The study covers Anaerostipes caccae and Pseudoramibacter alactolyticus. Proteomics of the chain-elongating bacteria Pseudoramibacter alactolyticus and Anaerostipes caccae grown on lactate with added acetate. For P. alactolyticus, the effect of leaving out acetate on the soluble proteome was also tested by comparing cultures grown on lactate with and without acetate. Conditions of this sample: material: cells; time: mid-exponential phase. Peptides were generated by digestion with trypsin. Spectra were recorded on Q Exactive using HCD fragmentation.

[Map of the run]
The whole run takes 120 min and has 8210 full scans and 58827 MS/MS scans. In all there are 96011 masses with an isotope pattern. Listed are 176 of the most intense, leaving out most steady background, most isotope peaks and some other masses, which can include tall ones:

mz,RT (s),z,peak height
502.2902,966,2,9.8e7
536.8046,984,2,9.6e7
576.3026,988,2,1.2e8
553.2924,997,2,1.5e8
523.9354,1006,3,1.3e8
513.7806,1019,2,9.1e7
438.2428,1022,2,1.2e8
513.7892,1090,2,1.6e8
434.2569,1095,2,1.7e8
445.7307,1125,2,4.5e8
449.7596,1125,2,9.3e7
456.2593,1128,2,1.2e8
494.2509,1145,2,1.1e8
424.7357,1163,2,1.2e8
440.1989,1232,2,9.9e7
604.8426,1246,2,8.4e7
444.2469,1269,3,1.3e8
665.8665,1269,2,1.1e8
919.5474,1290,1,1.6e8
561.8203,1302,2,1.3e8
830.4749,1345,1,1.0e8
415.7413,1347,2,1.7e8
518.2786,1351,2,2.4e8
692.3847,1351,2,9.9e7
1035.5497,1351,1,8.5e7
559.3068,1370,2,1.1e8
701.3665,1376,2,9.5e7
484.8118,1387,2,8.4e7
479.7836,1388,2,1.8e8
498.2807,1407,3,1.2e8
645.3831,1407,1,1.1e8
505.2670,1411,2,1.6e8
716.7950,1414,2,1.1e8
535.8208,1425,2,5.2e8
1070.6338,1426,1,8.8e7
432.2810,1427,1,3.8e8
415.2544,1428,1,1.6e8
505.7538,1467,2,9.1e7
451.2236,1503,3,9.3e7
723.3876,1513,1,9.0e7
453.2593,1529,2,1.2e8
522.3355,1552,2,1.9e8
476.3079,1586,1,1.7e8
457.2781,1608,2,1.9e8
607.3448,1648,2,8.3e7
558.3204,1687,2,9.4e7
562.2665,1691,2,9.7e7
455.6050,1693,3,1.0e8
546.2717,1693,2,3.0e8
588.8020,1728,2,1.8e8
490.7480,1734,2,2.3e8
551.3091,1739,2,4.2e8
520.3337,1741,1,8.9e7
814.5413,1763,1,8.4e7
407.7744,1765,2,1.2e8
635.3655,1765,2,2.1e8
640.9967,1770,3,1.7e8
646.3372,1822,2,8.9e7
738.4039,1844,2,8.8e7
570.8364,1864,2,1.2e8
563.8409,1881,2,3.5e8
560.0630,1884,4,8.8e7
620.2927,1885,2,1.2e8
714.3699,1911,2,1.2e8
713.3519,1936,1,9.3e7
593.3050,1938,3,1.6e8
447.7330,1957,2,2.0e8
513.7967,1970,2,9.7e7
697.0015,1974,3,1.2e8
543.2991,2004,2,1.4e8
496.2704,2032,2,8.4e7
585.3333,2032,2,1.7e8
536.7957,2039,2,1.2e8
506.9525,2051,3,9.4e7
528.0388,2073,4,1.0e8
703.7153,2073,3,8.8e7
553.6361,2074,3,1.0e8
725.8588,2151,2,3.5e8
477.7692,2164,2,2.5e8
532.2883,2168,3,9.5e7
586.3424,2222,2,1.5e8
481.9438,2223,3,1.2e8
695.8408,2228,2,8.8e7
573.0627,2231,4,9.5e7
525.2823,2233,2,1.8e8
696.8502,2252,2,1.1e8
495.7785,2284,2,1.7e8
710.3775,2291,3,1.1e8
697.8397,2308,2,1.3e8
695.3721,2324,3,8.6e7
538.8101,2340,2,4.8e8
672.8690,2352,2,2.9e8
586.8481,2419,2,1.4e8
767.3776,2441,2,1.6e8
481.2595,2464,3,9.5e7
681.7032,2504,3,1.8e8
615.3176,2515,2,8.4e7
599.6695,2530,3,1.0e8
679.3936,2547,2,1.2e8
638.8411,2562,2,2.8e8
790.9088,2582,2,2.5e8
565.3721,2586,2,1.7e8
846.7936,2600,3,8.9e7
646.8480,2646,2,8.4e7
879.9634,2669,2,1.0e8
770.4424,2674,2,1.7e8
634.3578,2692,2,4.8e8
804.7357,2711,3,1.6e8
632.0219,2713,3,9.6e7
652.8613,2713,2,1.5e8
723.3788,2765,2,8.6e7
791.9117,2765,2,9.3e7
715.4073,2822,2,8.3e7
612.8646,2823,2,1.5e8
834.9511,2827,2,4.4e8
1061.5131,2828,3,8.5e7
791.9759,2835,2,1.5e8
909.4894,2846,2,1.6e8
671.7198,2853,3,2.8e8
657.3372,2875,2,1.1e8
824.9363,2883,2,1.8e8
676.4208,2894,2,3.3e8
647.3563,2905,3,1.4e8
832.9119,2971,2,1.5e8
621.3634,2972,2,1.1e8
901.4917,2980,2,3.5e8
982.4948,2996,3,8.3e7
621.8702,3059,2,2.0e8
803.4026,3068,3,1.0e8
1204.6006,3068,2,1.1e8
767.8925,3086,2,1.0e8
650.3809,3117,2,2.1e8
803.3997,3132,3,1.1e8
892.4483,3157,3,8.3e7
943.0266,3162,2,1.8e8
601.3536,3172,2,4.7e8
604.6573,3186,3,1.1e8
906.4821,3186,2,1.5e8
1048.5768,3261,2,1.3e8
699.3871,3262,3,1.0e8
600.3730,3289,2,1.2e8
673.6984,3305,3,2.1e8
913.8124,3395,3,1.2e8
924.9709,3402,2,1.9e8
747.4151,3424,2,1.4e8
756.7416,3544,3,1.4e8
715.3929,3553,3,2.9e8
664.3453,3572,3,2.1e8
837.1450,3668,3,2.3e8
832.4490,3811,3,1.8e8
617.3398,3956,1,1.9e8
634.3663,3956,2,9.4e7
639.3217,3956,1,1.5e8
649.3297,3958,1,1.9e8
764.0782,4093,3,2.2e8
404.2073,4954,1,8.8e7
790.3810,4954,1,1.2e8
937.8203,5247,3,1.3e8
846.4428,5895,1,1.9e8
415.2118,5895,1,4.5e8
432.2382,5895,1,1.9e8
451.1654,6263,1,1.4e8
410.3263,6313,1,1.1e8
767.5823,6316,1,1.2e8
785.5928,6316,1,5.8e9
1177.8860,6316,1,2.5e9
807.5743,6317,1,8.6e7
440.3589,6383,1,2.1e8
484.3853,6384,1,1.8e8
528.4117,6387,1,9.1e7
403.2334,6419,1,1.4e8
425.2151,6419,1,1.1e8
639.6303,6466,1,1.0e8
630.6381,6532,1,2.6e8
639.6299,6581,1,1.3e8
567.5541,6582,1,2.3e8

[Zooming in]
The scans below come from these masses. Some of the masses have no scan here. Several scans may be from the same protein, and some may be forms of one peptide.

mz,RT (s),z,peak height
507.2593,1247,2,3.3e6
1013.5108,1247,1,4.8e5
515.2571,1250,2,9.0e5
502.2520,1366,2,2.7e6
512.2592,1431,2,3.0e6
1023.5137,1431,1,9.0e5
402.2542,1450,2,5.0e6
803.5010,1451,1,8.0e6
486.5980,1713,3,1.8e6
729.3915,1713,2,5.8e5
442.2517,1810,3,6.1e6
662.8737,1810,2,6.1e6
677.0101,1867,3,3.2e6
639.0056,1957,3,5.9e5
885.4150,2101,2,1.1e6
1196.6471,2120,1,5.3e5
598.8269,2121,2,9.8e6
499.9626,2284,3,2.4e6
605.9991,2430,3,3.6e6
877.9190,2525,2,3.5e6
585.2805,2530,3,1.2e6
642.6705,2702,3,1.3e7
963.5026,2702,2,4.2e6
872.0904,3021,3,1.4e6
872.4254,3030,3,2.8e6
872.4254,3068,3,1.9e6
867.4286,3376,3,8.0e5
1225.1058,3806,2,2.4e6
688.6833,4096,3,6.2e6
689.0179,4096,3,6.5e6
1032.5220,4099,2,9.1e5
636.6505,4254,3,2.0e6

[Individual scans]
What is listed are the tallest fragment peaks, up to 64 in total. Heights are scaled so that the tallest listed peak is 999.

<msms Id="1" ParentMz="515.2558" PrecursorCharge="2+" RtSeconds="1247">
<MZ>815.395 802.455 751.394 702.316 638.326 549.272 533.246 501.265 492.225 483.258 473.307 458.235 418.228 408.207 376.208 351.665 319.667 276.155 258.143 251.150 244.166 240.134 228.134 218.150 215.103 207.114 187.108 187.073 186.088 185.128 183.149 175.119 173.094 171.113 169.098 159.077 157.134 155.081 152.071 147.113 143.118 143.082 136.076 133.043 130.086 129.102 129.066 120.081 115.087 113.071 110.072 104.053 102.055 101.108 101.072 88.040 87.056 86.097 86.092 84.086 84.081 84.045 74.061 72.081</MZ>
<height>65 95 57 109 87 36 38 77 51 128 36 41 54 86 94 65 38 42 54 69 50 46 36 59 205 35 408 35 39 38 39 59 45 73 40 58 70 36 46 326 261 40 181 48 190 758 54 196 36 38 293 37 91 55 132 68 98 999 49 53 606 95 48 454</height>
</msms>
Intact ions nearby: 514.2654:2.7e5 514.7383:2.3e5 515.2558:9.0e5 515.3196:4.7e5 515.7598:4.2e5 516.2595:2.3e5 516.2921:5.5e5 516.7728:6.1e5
Marked peaks:
72.081,imm V
84.045,imm E-H2O
84.081,imm K-NH3
86.097,imm L/I
88.040,a1+
101.108,imm K
102.055,imm E
104.053,imm M
110.072,imm H
115.087,int. AA-CO
129.102,y1-H2O+
130.086,y1-NH3+
143.082,int. AA
147.113,y1+
187.108,a2+
215.103,b2+
251.150,int. LH
258.143,y2-H2O+
276.155,y2+
319.667,y6-CH4SO++
351.665,y6++
376.208,y7-CH4SO++
408.207,y7++
418.228,y4+
483.258,parent-CH4SO++
501.265,y5-CH4SO+
638.326,y6-CH4SO+
702.316,y6+
815.395,y7+
Top candidate: DVLHM(ox)AAEK [almost certain]
Source protein: Cytidylate kinase (ANACAC_00425, B0MA51, Anaerostipes caccae)

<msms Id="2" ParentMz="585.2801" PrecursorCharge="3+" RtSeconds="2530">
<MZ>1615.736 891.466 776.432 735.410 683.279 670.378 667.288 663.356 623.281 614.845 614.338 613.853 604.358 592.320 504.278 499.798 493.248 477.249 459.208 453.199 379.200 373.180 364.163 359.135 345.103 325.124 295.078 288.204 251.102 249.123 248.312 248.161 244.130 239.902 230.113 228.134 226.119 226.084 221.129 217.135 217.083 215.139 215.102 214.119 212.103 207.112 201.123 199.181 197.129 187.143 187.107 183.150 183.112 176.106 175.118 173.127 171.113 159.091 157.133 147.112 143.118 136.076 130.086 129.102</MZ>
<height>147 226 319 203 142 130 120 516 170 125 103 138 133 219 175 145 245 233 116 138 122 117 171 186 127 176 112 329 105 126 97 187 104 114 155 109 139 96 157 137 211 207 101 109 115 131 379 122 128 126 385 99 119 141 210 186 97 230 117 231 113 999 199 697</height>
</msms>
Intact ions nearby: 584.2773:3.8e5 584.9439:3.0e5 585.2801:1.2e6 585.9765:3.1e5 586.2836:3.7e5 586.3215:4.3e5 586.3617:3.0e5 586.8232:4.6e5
Marked peaks:
129.102,y1-H2O+
130.086,y1-NH3+
136.076,imm Y
147.112,y1+
159.091,imm W
248.161,y2+
359.135,b3+
379.200,y3+
493.248,y4+
592.320,y5+
663.356,y6+
683.279,b6-NH3+
776.432,y7+
891.466,y8+
Top candidate: WGDVQNYDLAVNMTK [almost certain]
Source protein: Cytidylate kinase (ANACAC_00425, B0MA51, Anaerostipes caccae)

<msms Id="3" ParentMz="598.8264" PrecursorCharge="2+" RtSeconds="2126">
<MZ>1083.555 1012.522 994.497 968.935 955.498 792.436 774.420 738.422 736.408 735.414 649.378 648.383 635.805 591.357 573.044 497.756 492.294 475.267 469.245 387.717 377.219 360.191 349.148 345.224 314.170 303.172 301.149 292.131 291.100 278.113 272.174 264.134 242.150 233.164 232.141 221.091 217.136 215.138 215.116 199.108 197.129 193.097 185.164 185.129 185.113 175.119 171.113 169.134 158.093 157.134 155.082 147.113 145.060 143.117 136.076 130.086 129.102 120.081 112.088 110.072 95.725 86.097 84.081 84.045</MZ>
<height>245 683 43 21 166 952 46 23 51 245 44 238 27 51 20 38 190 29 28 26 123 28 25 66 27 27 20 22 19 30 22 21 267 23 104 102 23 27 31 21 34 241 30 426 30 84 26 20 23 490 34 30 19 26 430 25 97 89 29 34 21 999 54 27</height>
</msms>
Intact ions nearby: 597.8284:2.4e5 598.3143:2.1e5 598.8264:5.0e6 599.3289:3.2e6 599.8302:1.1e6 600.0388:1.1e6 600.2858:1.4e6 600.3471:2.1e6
Marked peaks:
86.097,imm L/I
112.088,imm R-NH3
120.081,imm F
136.076,imm Y
143.117,int. LG-CO
145.060,int. GS
157.134,a2+
158.093,y1-NH3+
171.113,int. LG
175.119,y1+
185.129,b2+
193.097,int. GY-CO
215.116,y2-NH3+
221.091,int. GY
232.141,y2+
242.150,b3+
278.113,int. GYG
292.131,int. AGY
301.149,int. GSGV
345.224,y3+
349.148,int. AGYG
387.717,y8-H2O++
469.245,y9-H2O++
475.267,y4-NH3+
492.294,y4+
497.756,y10-H2O++
591.357,y5+
648.383,y6+
735.414,y7+
774.420,y8-H2O+
792.436,y8+
955.498,y9+
1012.522,y10+
1083.555,y11+
Top candidate: LAGYGSGVFLGR [almost certain]
Source protein: Cytidylate kinase (ANACAC_00425, B0MA51, Anaerostipes caccae)

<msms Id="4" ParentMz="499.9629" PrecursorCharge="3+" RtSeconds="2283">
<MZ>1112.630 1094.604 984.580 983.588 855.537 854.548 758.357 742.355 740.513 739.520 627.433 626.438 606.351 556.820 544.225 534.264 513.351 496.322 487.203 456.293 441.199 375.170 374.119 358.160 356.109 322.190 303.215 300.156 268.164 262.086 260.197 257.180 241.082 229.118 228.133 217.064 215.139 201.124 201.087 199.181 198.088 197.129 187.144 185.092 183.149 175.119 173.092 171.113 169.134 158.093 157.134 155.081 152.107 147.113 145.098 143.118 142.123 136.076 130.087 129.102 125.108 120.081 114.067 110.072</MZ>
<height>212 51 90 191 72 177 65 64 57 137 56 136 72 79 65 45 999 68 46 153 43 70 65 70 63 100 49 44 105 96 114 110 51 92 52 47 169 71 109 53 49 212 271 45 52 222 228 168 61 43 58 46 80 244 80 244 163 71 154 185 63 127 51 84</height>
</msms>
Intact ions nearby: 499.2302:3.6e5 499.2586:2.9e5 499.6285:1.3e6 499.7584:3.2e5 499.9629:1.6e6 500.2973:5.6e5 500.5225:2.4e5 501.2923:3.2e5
Marked peaks:
143.118,int. AV-CO
145.098,int. TA-CO
155.081,int. TA-H2O
158.093,y1-NH3+
171.113,int. AV
173.092,int. TA
175.119,y1+
187.144,a2+
197.129,b2-H2O+
201.124,int. VE-CO
215.139,b2+
229.118,int. VE
257.180,y4++
268.164,b3-H2O+
300.156,int. AVE
303.215,y2+
356.109,int. EED-H2O
358.160,int. VEE
374.119,int. EED
487.203,int. EEDL
496.322,y4-NH3+
513.351,y4+
556.820,y9++
606.351,y10++
626.438,y5+
739.520,y6+
758.357,b7+
854.548,y7+
983.588,y8+
1112.630,y9+
Top candidate: LTAVEEDLIPIKR as its M+1 isotope [almost certain]
Source protein: Uncharacterized protein (ANACAC_01049, B0MBM8, Anaerostipes caccae)

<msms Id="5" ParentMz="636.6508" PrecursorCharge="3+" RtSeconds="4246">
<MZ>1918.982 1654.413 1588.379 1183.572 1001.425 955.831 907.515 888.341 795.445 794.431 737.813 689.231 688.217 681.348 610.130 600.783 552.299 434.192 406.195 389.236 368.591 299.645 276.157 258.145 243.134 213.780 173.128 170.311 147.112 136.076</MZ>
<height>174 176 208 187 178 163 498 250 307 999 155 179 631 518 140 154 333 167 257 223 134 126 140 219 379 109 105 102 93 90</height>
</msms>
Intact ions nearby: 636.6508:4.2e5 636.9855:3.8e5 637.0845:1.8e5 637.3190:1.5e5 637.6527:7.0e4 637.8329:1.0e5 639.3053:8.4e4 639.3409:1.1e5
Marked peaks:
136.076,imm Y
147.112,y1+
173.128,a2+
243.134,int. LE
258.145,y2-H2O+
276.157,y2+
389.236,y3+
406.195,int. LEY
552.299,y4+
681.348,y5+
794.431,y6+
888.341,b8+
907.515,y7+
1001.425,b9+
Top candidate: LSPEDC(cam)ADLILEYIEK [almost certain]
Source protein: Cytidylate kinase (ANACAC_00425, B0MA51, Anaerostipes caccae)

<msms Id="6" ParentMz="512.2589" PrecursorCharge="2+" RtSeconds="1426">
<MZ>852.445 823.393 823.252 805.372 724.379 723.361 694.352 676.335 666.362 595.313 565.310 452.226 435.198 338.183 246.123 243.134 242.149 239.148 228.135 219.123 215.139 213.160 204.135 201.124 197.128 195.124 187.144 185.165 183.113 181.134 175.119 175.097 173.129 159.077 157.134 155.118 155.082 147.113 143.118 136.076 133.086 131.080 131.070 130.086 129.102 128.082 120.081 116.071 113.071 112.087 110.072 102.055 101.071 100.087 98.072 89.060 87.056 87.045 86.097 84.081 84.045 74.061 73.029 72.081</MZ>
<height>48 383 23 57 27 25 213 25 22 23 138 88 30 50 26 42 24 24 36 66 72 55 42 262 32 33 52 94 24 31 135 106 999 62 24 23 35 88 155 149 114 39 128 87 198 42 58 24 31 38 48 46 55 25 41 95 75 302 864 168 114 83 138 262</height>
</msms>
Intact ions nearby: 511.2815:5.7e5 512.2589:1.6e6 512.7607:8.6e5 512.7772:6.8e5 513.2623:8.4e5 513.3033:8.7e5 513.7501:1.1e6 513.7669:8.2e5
Marked peaks:
84.045,imm E-H2O
86.097,imm L/I
87.056,imm N
102.055,imm E
112.087,imm R-NH3
136.076,imm Y
173.129,a2+
175.119,y1+
183.113,b2-H2O+
201.124,b2+
215.139,int. LE-CO
228.135,int. LN
243.134,int. LE
338.183,y2+
435.198,y3-NH3+
452.226,y3+
565.310,y4+
694.352,y5+
823.393,y6+
Top candidate: SLEELNYR [almost certain]
Source protein: Cytidylate kinase (ANACAC_00425, B0MA51, Anaerostipes caccae)

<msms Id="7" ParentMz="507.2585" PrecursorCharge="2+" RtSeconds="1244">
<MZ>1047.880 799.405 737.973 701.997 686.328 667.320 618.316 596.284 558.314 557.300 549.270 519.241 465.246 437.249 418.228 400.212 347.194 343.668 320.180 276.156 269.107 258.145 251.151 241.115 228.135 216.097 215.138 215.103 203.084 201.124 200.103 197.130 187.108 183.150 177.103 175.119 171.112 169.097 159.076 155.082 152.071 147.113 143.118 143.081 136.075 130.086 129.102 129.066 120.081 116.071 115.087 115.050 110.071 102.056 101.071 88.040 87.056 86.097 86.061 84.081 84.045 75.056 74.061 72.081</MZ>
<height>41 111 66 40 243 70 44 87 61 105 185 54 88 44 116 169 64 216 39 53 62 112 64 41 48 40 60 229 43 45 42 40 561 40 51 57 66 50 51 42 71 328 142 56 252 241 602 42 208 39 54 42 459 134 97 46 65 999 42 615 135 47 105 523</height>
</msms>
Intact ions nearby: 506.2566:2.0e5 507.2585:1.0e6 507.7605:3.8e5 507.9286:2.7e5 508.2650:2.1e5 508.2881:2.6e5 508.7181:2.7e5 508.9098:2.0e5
Relative to scan 1, this peptide measures about 15.99 Da lighter. Recurring here: that scan's b2+, y1+, y2+ and y4+. Shifted by that mass, divided by the ion's charge: that scan's y6+ to 686.328, y6++ to 343.668, y7+ to 799.405, y7++ to 400.212.
Marked peaks:
72.081,imm V
84.045,imm E-H2O
84.081,imm K-NH3
86.097,imm L/I
88.040,a1+
102.056,imm E
110.071,imm H
115.087,int. AA-CO
129.102,y1-H2O+
130.086,y1-NH3+
143.081,int. AA
147.113,y1+
187.108,a2+
203.084,int. MA
215.103,b2+
251.151,int. LH
258.145,y2-H2O+
269.107,int. HM
276.156,y2+
343.668,y6++
347.194,y3+
400.212,y7++
418.228,y4+
437.249,a4+
465.246,b4+
549.270,y5+
596.284,b5+
667.320,b6+
686.328,y6+
799.405,y7+
Top candidate: DVLHMAAEK [almost certain]
Source protein: Cytidylate kinase (ANACAC_00425, B0MA51, Anaerostipes caccae)

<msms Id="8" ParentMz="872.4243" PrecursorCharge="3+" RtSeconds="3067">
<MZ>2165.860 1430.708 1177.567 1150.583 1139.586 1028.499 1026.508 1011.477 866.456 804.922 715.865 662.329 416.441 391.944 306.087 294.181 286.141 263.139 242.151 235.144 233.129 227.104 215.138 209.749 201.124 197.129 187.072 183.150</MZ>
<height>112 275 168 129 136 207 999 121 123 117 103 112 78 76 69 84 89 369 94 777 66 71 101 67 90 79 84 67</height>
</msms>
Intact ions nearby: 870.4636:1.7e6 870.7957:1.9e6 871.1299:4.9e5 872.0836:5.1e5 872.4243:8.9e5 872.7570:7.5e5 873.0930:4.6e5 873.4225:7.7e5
Marked peaks:
187.072,int. EG
197.129,int. PV
201.124,int. LS
235.144,a2+
263.139,b2+
286.141,int. VEG
294.181,y2+
715.865,y12++
1026.508,y8+
1139.586,y9+
Top candidate: YVEGLSVM(ox)MGTPGHIPVYNQMFK as its M+1 isotope [less likely]; YVEGLSVMM(ox)GTPGHIPVYNQMFK as its M+1 isotope [less likely]
Source protein: Cytidylate kinase (ANACAC_00425, B0MA51, Anaerostipes caccae), if the peptide is right

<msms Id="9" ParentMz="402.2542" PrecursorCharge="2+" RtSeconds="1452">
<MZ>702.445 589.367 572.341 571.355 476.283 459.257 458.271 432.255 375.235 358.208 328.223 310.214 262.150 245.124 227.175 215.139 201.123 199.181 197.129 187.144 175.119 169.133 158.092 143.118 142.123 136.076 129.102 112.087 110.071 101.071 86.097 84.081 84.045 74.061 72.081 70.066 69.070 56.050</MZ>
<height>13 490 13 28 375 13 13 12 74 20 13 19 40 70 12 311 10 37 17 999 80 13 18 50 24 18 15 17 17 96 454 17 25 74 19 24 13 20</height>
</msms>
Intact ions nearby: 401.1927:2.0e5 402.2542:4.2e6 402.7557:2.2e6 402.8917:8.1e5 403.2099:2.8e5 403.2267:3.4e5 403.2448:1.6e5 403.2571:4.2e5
Marked peaks:
74.061,a1+
86.097,imm L/I
112.087,imm R-NH3
158.092,y1-NH3+
175.119,y1+
187.144,a2+
197.129,b2-H2O+
199.181,int. LI-CO
201.123,int. IS
215.139,b2+
227.175,int. LI
245.124,y2-NH3+
262.150,y2+
310.214,b3-H2O+
328.223,b3+
358.208,y3-NH3+
375.235,y3+
458.271,y4-H2O+
459.257,y4-NH3+
476.283,y4+
571.355,y5-H2O+
572.341,y5-NH3+
589.367,y5+
702.445,y6+
Top candidate: TLITISR [almost certain]
Source protein: Cytidylate kinase (ANACAC_00425, B0MA51, Anaerostipes caccae)

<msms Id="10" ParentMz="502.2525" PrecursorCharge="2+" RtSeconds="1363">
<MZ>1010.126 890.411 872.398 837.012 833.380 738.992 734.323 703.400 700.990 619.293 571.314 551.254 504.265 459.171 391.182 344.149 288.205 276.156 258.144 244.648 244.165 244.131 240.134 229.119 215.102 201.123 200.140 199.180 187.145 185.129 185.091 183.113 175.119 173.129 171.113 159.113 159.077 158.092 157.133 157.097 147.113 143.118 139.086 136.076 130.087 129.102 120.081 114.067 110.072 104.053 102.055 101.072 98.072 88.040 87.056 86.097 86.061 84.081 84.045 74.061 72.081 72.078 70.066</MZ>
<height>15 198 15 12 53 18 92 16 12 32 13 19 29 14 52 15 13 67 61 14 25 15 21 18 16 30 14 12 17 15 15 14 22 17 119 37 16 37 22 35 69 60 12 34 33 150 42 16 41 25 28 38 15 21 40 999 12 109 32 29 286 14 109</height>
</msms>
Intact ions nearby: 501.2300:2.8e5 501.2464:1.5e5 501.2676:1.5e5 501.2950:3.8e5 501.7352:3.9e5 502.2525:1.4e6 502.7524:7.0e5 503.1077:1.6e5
Marked peaks:
72.081,imm V
84.045,imm E-H2O
84.081,imm K-NH3
86.097,imm L/I
88.040,imm D
102.055,imm E
129.102,y1-H2O+
130.087,y1-NH3+
143.118,a2+
147.113,y1+
157.097,int. GV
171.113,b2+
201.123,int. DL-CO
215.102,int. VD
229.119,int. DL
258.144,y2-H2O+
276.156,y2+
391.182,y3+
459.171,int. DDLD
504.265,y4+
619.293,y5+
734.323,y6+
833.380,y7+
872.398,y8-H2O+
890.411,y8+
Top candidate: IGVDDLDEK [almost certain]
Source protein: Cytidylate kinase (ANACAC_00425, B0MA51, Anaerostipes caccae)

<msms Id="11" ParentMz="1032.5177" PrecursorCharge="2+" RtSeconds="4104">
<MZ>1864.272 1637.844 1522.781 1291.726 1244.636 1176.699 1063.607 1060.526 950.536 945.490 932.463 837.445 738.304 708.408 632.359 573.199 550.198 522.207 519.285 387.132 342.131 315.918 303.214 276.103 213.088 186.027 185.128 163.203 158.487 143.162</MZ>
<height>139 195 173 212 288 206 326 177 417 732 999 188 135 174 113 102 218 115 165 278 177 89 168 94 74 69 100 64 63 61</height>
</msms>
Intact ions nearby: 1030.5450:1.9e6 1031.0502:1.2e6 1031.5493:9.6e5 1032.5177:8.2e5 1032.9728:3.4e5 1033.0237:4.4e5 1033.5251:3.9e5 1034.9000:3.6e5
Relative to scan 5, this peptide measures about 156.09 Da heavier. Shifted by that mass: scan 5's y5+ to 837.445 (y6+ here), y6+ to 950.536 (y7+ here), y7+ to 1063.607 (y8+ here).
Marked peaks:
303.214,y2+
342.131,int. PED
519.285,int. ILEY
573.199,int. PEDC(cam)A
708.408,y5+
837.445,y6+
932.463,y15++
950.536,y7+
1063.607,y8+
1176.699,y9+
1291.726,y10+
1522.781,y12+
1637.844,y13+
Top candidate: LSPEDC(cam)ADLILEYIEKR [almost certain]
Source protein: Cytidylate kinase (ANACAC_00425, B0MA51, Anaerostipes caccae)

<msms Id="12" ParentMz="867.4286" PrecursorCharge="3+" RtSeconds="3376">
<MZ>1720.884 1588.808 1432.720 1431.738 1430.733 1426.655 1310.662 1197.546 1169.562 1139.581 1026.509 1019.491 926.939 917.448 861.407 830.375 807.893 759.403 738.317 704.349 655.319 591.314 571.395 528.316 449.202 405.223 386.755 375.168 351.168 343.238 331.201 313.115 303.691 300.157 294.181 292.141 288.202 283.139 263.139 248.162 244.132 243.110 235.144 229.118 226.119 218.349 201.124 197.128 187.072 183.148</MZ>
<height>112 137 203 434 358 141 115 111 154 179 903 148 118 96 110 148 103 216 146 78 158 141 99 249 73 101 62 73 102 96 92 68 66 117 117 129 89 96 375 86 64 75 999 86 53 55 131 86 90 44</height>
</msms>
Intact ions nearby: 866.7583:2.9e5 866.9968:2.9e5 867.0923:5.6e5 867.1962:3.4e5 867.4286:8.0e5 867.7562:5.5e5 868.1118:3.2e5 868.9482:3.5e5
Marked peaks:
187.072,int. EG
197.128,int. PV
201.124,int. LS
229.118,int. VE
235.144,a2+
243.110,int. NQ
263.139,b2+
292.141,int. PGH
294.181,y2+
300.157,int. EGL
405.223,int. PGHI
449.202,b4+
830.375,y6+
861.407,b8-H2O+
1026.509,y8+
1139.581,y9+
1430.733,y12+
1431.738,y12+ isotope
1588.808,y14+
Top candidate: YVEGLSVMMGTPGHIPVYNQMFK as its M+2 isotope [highly likely]
Source protein: Cytidylate kinase (ANACAC_00425, B0MA51, Anaerostipes caccae)

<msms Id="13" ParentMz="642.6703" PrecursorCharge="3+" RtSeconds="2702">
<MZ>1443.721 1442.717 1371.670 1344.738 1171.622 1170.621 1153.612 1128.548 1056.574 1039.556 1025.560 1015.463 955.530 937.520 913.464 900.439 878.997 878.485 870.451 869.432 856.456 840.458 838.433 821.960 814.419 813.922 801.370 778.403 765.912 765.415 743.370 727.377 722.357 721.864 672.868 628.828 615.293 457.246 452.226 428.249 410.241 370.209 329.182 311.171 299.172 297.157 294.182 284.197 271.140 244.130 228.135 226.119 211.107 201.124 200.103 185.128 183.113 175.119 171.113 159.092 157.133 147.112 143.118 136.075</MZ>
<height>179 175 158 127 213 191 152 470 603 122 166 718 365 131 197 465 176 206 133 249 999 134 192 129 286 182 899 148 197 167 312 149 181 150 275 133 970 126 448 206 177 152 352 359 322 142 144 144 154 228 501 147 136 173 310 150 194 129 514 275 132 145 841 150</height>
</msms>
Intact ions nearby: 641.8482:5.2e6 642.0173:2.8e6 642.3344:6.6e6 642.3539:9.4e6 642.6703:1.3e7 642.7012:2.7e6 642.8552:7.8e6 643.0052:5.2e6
Marked peaks:
136.075,imm Y
143.118,a2+
157.133,int. AL-CO
159.092,imm W
171.113,b2+
175.119,y1+
185.128,int. AL
200.103,int. AQ
244.130,int. DK
271.140,int. AQA
299.172,b3+
370.209,b4+
428.249,int. LADK
452.226,y3+
615.293,y4+
628.828,y9++
721.864,y11++
778.403,y12++
801.370,y5+
813.922,y13++
814.419,y13++ isotope
869.432,y14-NH3++
900.439,y6+
913.464,y15++
1015.463,y7+
1025.560,b10+
1128.548,y8+
1371.670,y10+
1442.717,y11+
1443.721,y11+ isotope
Top candidate: VAQALADKLDVWYYNR as its M+1 isotope [almost certain]
Source protein: Cytidylate kinase (ANACAC_00425, B0MA51, Anaerostipes caccae)

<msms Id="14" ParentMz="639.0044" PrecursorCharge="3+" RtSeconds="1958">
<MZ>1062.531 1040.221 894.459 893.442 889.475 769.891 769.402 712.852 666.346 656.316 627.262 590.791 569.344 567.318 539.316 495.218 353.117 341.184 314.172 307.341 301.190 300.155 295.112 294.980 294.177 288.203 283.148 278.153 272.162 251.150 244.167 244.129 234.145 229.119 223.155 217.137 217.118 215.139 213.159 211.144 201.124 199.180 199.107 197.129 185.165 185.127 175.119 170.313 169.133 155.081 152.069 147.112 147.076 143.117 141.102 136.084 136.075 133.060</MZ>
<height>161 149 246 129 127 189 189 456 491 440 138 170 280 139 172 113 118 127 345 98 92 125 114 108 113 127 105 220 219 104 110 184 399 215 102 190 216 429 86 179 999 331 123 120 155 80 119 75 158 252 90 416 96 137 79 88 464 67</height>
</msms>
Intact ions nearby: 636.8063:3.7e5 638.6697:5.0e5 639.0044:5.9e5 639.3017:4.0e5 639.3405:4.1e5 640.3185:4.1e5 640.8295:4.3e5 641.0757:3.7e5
Marked peaks:
147.112,y1+
201.124,b2+
278.153,y2+
590.791,b10++
656.316,b11++
712.852,b12++
769.402,b13++
Top candidate: LSDRVEQNTHMLLVMK as its M+1 isotope [about even]
Source protein: Uncharacterized protein (ANACAC_01049, B0MBM8, Anaerostipes caccae), if the peptide is right

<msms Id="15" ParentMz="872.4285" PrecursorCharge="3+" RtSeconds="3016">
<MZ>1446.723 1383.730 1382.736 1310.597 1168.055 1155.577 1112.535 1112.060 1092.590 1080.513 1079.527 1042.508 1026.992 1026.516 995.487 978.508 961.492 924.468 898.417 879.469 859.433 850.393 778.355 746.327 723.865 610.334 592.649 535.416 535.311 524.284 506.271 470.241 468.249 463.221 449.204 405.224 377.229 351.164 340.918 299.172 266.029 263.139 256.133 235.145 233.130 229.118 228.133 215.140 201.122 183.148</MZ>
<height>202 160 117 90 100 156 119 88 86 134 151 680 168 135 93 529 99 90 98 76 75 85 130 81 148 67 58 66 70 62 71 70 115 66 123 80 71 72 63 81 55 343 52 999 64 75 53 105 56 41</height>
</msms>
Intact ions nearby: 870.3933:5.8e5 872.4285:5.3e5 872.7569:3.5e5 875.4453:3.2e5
Marked peaks:
229.118,int. VE
235.145,a2+
263.139,b2+
405.224,int. PGHI
449.204,b4+
723.865,y12++
978.508,y8-CH4SO+
1026.992,y18++
1042.508,y8+
1155.577,y9+
1168.055,y21-NH3++
1446.723,y12+
Top candidate: YVEGLSVMMGTPGHIPVYNQM(ox)FK as its M+1 isotope [more likely than not]; YVEGLSVMMGTPGHIP(ox)VYNQMFK as its M+1 isotope [less likely]
Source protein: Cytidylate kinase (ANACAC_00425, B0MA51, Anaerostipes caccae)

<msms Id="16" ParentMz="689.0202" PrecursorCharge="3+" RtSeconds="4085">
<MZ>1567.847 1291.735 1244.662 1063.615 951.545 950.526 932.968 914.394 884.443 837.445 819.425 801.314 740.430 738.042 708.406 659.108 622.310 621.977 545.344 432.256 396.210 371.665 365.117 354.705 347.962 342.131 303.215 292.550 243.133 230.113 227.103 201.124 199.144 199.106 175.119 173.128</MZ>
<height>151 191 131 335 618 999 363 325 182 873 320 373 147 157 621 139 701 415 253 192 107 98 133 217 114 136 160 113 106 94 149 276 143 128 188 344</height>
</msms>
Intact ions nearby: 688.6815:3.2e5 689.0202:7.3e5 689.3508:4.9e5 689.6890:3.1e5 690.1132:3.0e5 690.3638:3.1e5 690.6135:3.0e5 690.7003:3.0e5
Marked peaks:
173.128,a2+
175.119,y1+
199.106,int. PE-CO
201.124,b2+
227.103,int. PE
243.133,int. LE
303.215,y2+
342.131,int. PED
354.705,y5++
432.256,y3+
545.344,y4+
621.977,y15+++
622.310,y15+++ isotope
708.406,y5+
819.425,y13++
837.445,y6+
950.526,y7+
1063.615,y8+
1291.735,y10+
Top candidate: LSPEDC(cam)ADLILEYIEKR as its M+1 isotope [almost certain]
Source protein: Cytidylate kinase (ANACAC_00425, B0MA51, Anaerostipes caccae)

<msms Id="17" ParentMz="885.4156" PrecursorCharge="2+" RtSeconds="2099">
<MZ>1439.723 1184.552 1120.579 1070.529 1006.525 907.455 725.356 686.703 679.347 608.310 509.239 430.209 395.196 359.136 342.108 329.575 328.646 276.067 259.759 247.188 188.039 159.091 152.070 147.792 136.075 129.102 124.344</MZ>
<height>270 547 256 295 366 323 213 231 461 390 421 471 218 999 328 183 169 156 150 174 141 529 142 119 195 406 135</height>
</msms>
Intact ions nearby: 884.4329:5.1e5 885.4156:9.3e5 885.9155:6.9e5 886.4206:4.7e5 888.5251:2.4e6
Relative to scan 2, this peptide measures about 16.00 Da heavier. Shared peaks include that scan's b3+. Moved by the same mass: scan 2's y3+ to 395.196, y4+ to 509.239, y5+ to 608.310, y6+ to 679.347, y8+ to 907.455.
Marked peaks:
129.102,y1-H2O+
136.075,imm Y
159.091,imm W
359.136,b3+
395.196,y3+
509.239,y4+
608.310,y5+
679.347,y6+
907.455,y8+
1006.525,y9-CH4SO+
1070.529,y9+
1184.552,y10+
Top candidate: WGDVQNYDLAVNM(ox)TK [almost certain]
Source protein: Cytidylate kinase (ANACAC_00425, B0MA51, Anaerostipes caccae)

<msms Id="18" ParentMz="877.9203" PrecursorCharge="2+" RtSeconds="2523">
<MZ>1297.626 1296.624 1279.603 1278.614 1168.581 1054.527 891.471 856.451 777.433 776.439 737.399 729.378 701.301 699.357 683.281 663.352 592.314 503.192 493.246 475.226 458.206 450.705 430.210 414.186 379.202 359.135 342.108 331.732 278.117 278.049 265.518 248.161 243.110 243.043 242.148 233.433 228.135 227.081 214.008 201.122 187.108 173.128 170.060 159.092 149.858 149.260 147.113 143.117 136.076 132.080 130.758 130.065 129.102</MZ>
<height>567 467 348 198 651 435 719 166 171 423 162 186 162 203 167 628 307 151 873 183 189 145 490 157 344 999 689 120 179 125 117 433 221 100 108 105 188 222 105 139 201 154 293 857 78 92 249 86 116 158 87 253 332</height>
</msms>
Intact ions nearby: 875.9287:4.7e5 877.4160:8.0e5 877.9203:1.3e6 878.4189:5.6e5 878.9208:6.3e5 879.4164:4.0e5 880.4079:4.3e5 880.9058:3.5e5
Marked peaks:
129.102,y1-H2O+
136.076,imm Y
147.113,y1+
159.092,imm W
228.135,int. VQ
243.110,int. QN
248.161,y2+
278.117,int. NY
359.135,b3+
379.202,y3+
430.210,a4+
458.206,b4+
493.246,y4+
592.314,y5+
663.352,y6+
683.281,b6-NH3+
776.439,y7+
891.471,y8+
1054.527,y9+
1168.581,y10+
1278.614,y11-H2O+
1279.603,y11-NH3+
1296.624,y11+
1297.626,y11+ isotope
Top candidate: WGDVQNYDLAVNMTK as its M+1 isotope [almost certain]
Source protein: Cytidylate kinase (ANACAC_00425, B0MA51, Anaerostipes caccae)

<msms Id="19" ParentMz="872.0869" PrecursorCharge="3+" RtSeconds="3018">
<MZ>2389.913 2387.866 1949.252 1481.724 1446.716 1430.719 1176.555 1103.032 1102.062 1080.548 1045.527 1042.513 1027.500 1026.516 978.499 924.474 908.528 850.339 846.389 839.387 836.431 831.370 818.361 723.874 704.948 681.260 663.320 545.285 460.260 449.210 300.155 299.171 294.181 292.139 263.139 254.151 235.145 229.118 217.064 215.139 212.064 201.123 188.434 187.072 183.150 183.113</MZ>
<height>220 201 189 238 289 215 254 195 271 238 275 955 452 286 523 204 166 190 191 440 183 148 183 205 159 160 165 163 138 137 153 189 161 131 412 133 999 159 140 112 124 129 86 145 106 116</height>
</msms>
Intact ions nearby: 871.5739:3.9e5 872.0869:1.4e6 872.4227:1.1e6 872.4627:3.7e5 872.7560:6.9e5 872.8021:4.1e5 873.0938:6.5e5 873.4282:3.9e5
Marked peaks:
235.145,a2+
263.139,b2+
292.139,int. PGH
294.181,y2+
300.155,int. EGL
449.210,b4+
723.874,y12++
846.389,y6+
1042.513,y8+
1103.032,y20-H2O++
1176.555,y21++
1446.716,y12+
Top candidate: YVEGLSVMMGTPGHIPVYNQM(ox)FK [highly likely]
Source protein: Cytidylate kinase (ANACAC_00425, B0MA51, Anaerostipes caccae)

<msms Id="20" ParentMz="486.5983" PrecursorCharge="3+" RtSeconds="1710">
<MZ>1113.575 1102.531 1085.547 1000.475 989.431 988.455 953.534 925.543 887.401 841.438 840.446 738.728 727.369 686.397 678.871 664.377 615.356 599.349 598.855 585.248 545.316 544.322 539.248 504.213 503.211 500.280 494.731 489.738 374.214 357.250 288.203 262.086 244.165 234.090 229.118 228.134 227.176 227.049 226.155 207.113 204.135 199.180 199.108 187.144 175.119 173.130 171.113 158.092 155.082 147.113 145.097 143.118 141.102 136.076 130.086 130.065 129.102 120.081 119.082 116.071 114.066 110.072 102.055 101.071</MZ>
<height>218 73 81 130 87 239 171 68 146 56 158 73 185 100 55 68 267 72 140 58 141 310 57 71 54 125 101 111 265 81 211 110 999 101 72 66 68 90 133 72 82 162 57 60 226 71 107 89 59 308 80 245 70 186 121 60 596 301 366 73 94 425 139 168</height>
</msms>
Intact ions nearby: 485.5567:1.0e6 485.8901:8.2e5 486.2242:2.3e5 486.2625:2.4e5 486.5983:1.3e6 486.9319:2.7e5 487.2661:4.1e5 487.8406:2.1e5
Marked peaks:
102.055,imm E
129.102,y1-H2O+
130.086,y1-NH3+
147.113,y1+
226.155,y2-H2O+
234.090,a2+
244.165,y2+
262.086,b2+
357.250,y3+
494.731,b8++
598.855,y10++
678.871,y11++
988.455,b8+
Top candidate: TC(cam)LRVENDIIPK [almost certain]
Source protein: Uncharacterized protein (ANACAC_01049, B0MBM8, Anaerostipes caccae)

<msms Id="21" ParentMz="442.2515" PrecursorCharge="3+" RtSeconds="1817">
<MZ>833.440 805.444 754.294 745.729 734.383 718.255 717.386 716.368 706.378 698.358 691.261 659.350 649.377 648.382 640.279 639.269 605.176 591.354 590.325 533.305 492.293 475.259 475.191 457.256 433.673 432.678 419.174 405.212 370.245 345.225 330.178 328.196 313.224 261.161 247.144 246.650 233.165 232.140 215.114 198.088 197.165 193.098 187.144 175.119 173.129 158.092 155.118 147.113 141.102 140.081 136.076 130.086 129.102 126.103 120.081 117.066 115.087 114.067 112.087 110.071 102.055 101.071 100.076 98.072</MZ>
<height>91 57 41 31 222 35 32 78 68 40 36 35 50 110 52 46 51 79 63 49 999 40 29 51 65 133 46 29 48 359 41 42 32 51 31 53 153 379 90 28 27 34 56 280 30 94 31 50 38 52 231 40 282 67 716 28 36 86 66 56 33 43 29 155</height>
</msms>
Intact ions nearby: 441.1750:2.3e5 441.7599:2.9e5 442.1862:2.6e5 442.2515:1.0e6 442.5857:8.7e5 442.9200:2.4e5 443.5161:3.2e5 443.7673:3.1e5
Compared with scan 3, this peptide measures about 128.09 Da heavier. Recurring here: scan 3's y1+, y2+, y3+, y4+, y5+ and y6+. Shifted by that mass: scan 3's b2+ to 313.224 (b3+ here), b3+ to 370.245 (b4+ here).
Marked peaks:
112.087,imm R-NH3
120.081,imm F
136.076,imm Y
158.092,y1-NH3+
175.119,y1+
215.114,y2-NH3+
232.140,y2+
233.165,int. FL-CO
246.650,y4++
247.144,int. VF
261.161,int. FL
313.224,b3+
328.196,y3-NH3+
330.178,b7-H2O++
345.225,y3+
370.245,b4+
405.212,int. LAGY
475.259,y4-NH3+
492.293,y4+
533.305,b5+
590.325,b6+
591.354,y5+
648.382,y6+
659.350,b7-H2O+
716.368,b8-H2O+
734.383,b8+
833.440,b9+
Top candidate: KLAGYGSGVFLGR [almost certain]
Source protein: Cytidylate kinase (ANACAC_00425, B0MA51, Anaerostipes caccae)

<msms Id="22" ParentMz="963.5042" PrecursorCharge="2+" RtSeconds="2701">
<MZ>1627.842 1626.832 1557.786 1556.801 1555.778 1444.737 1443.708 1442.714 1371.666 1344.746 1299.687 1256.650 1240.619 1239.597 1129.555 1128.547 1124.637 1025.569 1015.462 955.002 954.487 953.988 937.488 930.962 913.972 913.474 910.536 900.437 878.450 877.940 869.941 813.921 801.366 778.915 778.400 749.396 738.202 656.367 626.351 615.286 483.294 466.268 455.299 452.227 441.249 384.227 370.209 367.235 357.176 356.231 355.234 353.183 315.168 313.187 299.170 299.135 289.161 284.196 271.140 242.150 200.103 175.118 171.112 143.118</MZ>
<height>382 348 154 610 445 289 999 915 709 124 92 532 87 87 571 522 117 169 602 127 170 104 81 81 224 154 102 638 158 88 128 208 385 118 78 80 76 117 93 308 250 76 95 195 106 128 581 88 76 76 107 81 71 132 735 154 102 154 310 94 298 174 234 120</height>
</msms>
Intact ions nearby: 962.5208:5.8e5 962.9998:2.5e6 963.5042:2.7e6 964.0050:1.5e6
Marked peaks:
143.118,a2+
171.112,b2+
175.118,y1+
200.103,int. AQ
271.140,int. AQA
289.161,y2+
299.170,b3+
313.187,int. QAL
315.168,int. ADK
353.183,b4-NH3+
370.209,b4+
384.227,int. AQAL
452.227,y3+
455.299,a5+
466.268,b5-NH3+
483.294,b5+
615.286,y4+
778.400,y12++
801.366,y5+
813.921,y13++
877.940,y14++
900.437,y6+
910.536,b9+
913.474,y15++
913.972,y15++ isotope
953.988,parent-H2O++
954.487,parent-NH3++
1015.462,y7+
1025.569,b10+
1124.637,b11+
1128.547,y8+
1129.555,y8+ isotope
1239.597,y9-NH3+
1256.650,y9+
1371.666,y10+
1442.714,y11+
1443.708,y11+ isotope
1555.778,y12+
1626.832,y13+
1627.842,y13+ isotope
Top candidate: VAQALADKLDVWYYNR as its M+1 isotope [almost certain]
Source protein: Cytidylate kinase (ANACAC_00425, B0MA51, Anaerostipes caccae)

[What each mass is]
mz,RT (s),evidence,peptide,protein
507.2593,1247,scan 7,DVLHMAAEK,Cytidylate kinase (B0MA51)
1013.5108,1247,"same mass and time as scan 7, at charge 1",DVLHMAAEK,Cytidylate kinase (B0MA51)
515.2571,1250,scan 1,DVLHM(ox)AAEK,Cytidylate kinase (B0MA51)
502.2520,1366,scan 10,IGVDDLDEK,Cytidylate kinase (B0MA51)
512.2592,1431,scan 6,SLEELNYR,Cytidylate kinase (B0MA51)
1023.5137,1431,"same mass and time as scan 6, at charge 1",SLEELNYR,Cytidylate kinase (B0MA51)
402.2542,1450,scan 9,TLITISR,Cytidylate kinase (B0MA51)
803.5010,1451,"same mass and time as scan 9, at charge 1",TLITISR,Cytidylate kinase (B0MA51)
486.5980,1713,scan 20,TC(cam)LRVENDIIPK,Uncharacterized protein (B0MBM8)
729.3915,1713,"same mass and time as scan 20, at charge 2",TC(cam)LRVENDIIPK,Uncharacterized protein (B0MBM8)
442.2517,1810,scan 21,KLAGYGSGVFLGR,Cytidylate kinase (B0MA51)
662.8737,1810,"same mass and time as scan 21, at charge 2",KLAGYGSGVFLGR,Cytidylate kinase (B0MA51)
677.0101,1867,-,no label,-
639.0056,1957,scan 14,LSDRVEQNTHMLLVMK as its M+1 isotope (uncertain),"Uncharacterized protein (B0MBM8), if the peptide is right"
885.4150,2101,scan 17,WGDVQNYDLAVNM(ox)TK,Cytidylate kinase (B0MA51)
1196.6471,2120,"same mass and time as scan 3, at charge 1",LAGYGSGVFLGR,Cytidylate kinase (B0MA51)
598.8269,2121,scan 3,LAGYGSGVFLGR,Cytidylate kinase (B0MA51)
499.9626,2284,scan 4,LTAVEEDLIPIKR as its M+1 isotope,Uncharacterized protein (B0MBM8)
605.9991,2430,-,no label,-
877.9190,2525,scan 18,WGDVQNYDLAVNMTK as its M+1 isotope,Cytidylate kinase (B0MA51)
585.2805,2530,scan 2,WGDVQNYDLAVNMTK,Cytidylate kinase (B0MA51)
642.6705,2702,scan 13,VAQALADKLDVWYYNR as its M+1 isotope,Cytidylate kinase (B0MA51)
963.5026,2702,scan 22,VAQALADKLDVWYYNR as its M+1 isotope,Cytidylate kinase (B0MA51)
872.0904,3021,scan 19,YVEGLSVMMGTPGHIPVYNQM(ox)FK,Cytidylate kinase (B0MA51)
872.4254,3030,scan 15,YVEGLSVMMGTPGHIPVYNQM(ox)FK as its M+1 isotope (site uncertain),Cytidylate kinase (B0MA51)
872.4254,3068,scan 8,YVEGLSVM(ox)MGTPGHIPVYNQMFK as its M+1 isotope (only a guess),"Cytidylate kinase (B0MA51), if the peptide is right"
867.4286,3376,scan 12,YVEGLSVMMGTPGHIPVYNQMFK as its M+2 isotope,Cytidylate kinase (B0MA51)
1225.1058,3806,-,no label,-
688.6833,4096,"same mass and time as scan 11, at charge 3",LSPEDC(cam)ADLILEYIEKR,Cytidylate kinase (B0MA51)
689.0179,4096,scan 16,LSPEDC(cam)ADLILEYIEKR as its M+1 isotope,Cytidylate kinase (B0MA51)
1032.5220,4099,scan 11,LSPEDC(cam)ADLILEYIEKR,Cytidylate kinase (B0MA51)
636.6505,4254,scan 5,LSPEDC(cam)ADLILEYIEK,Cytidylate kinase (B0MA51)

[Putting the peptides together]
- Scans 1, 2, 3, 5, 6, 7, 9, 10, 11, 12, 13, 15, 16, 17, 18, 19, 21 and 22: 11 peptides of Cytidylate kinase (ANACAC_00425, B0MA51, Anaerostipes caccae). These scans cover residues 4-10, 19-60, 65-87, 95-107 and 167-198 of its 202 residues. Scan 8 may belong here too.
- Scans 4 and 20: 2 peptides of Uncharacterized protein (ANACAC_01049, B0MBM8, Anaerostipes caccae). These scans cover residues 50-74 of its 123 residues. Scan 14 may belong here too.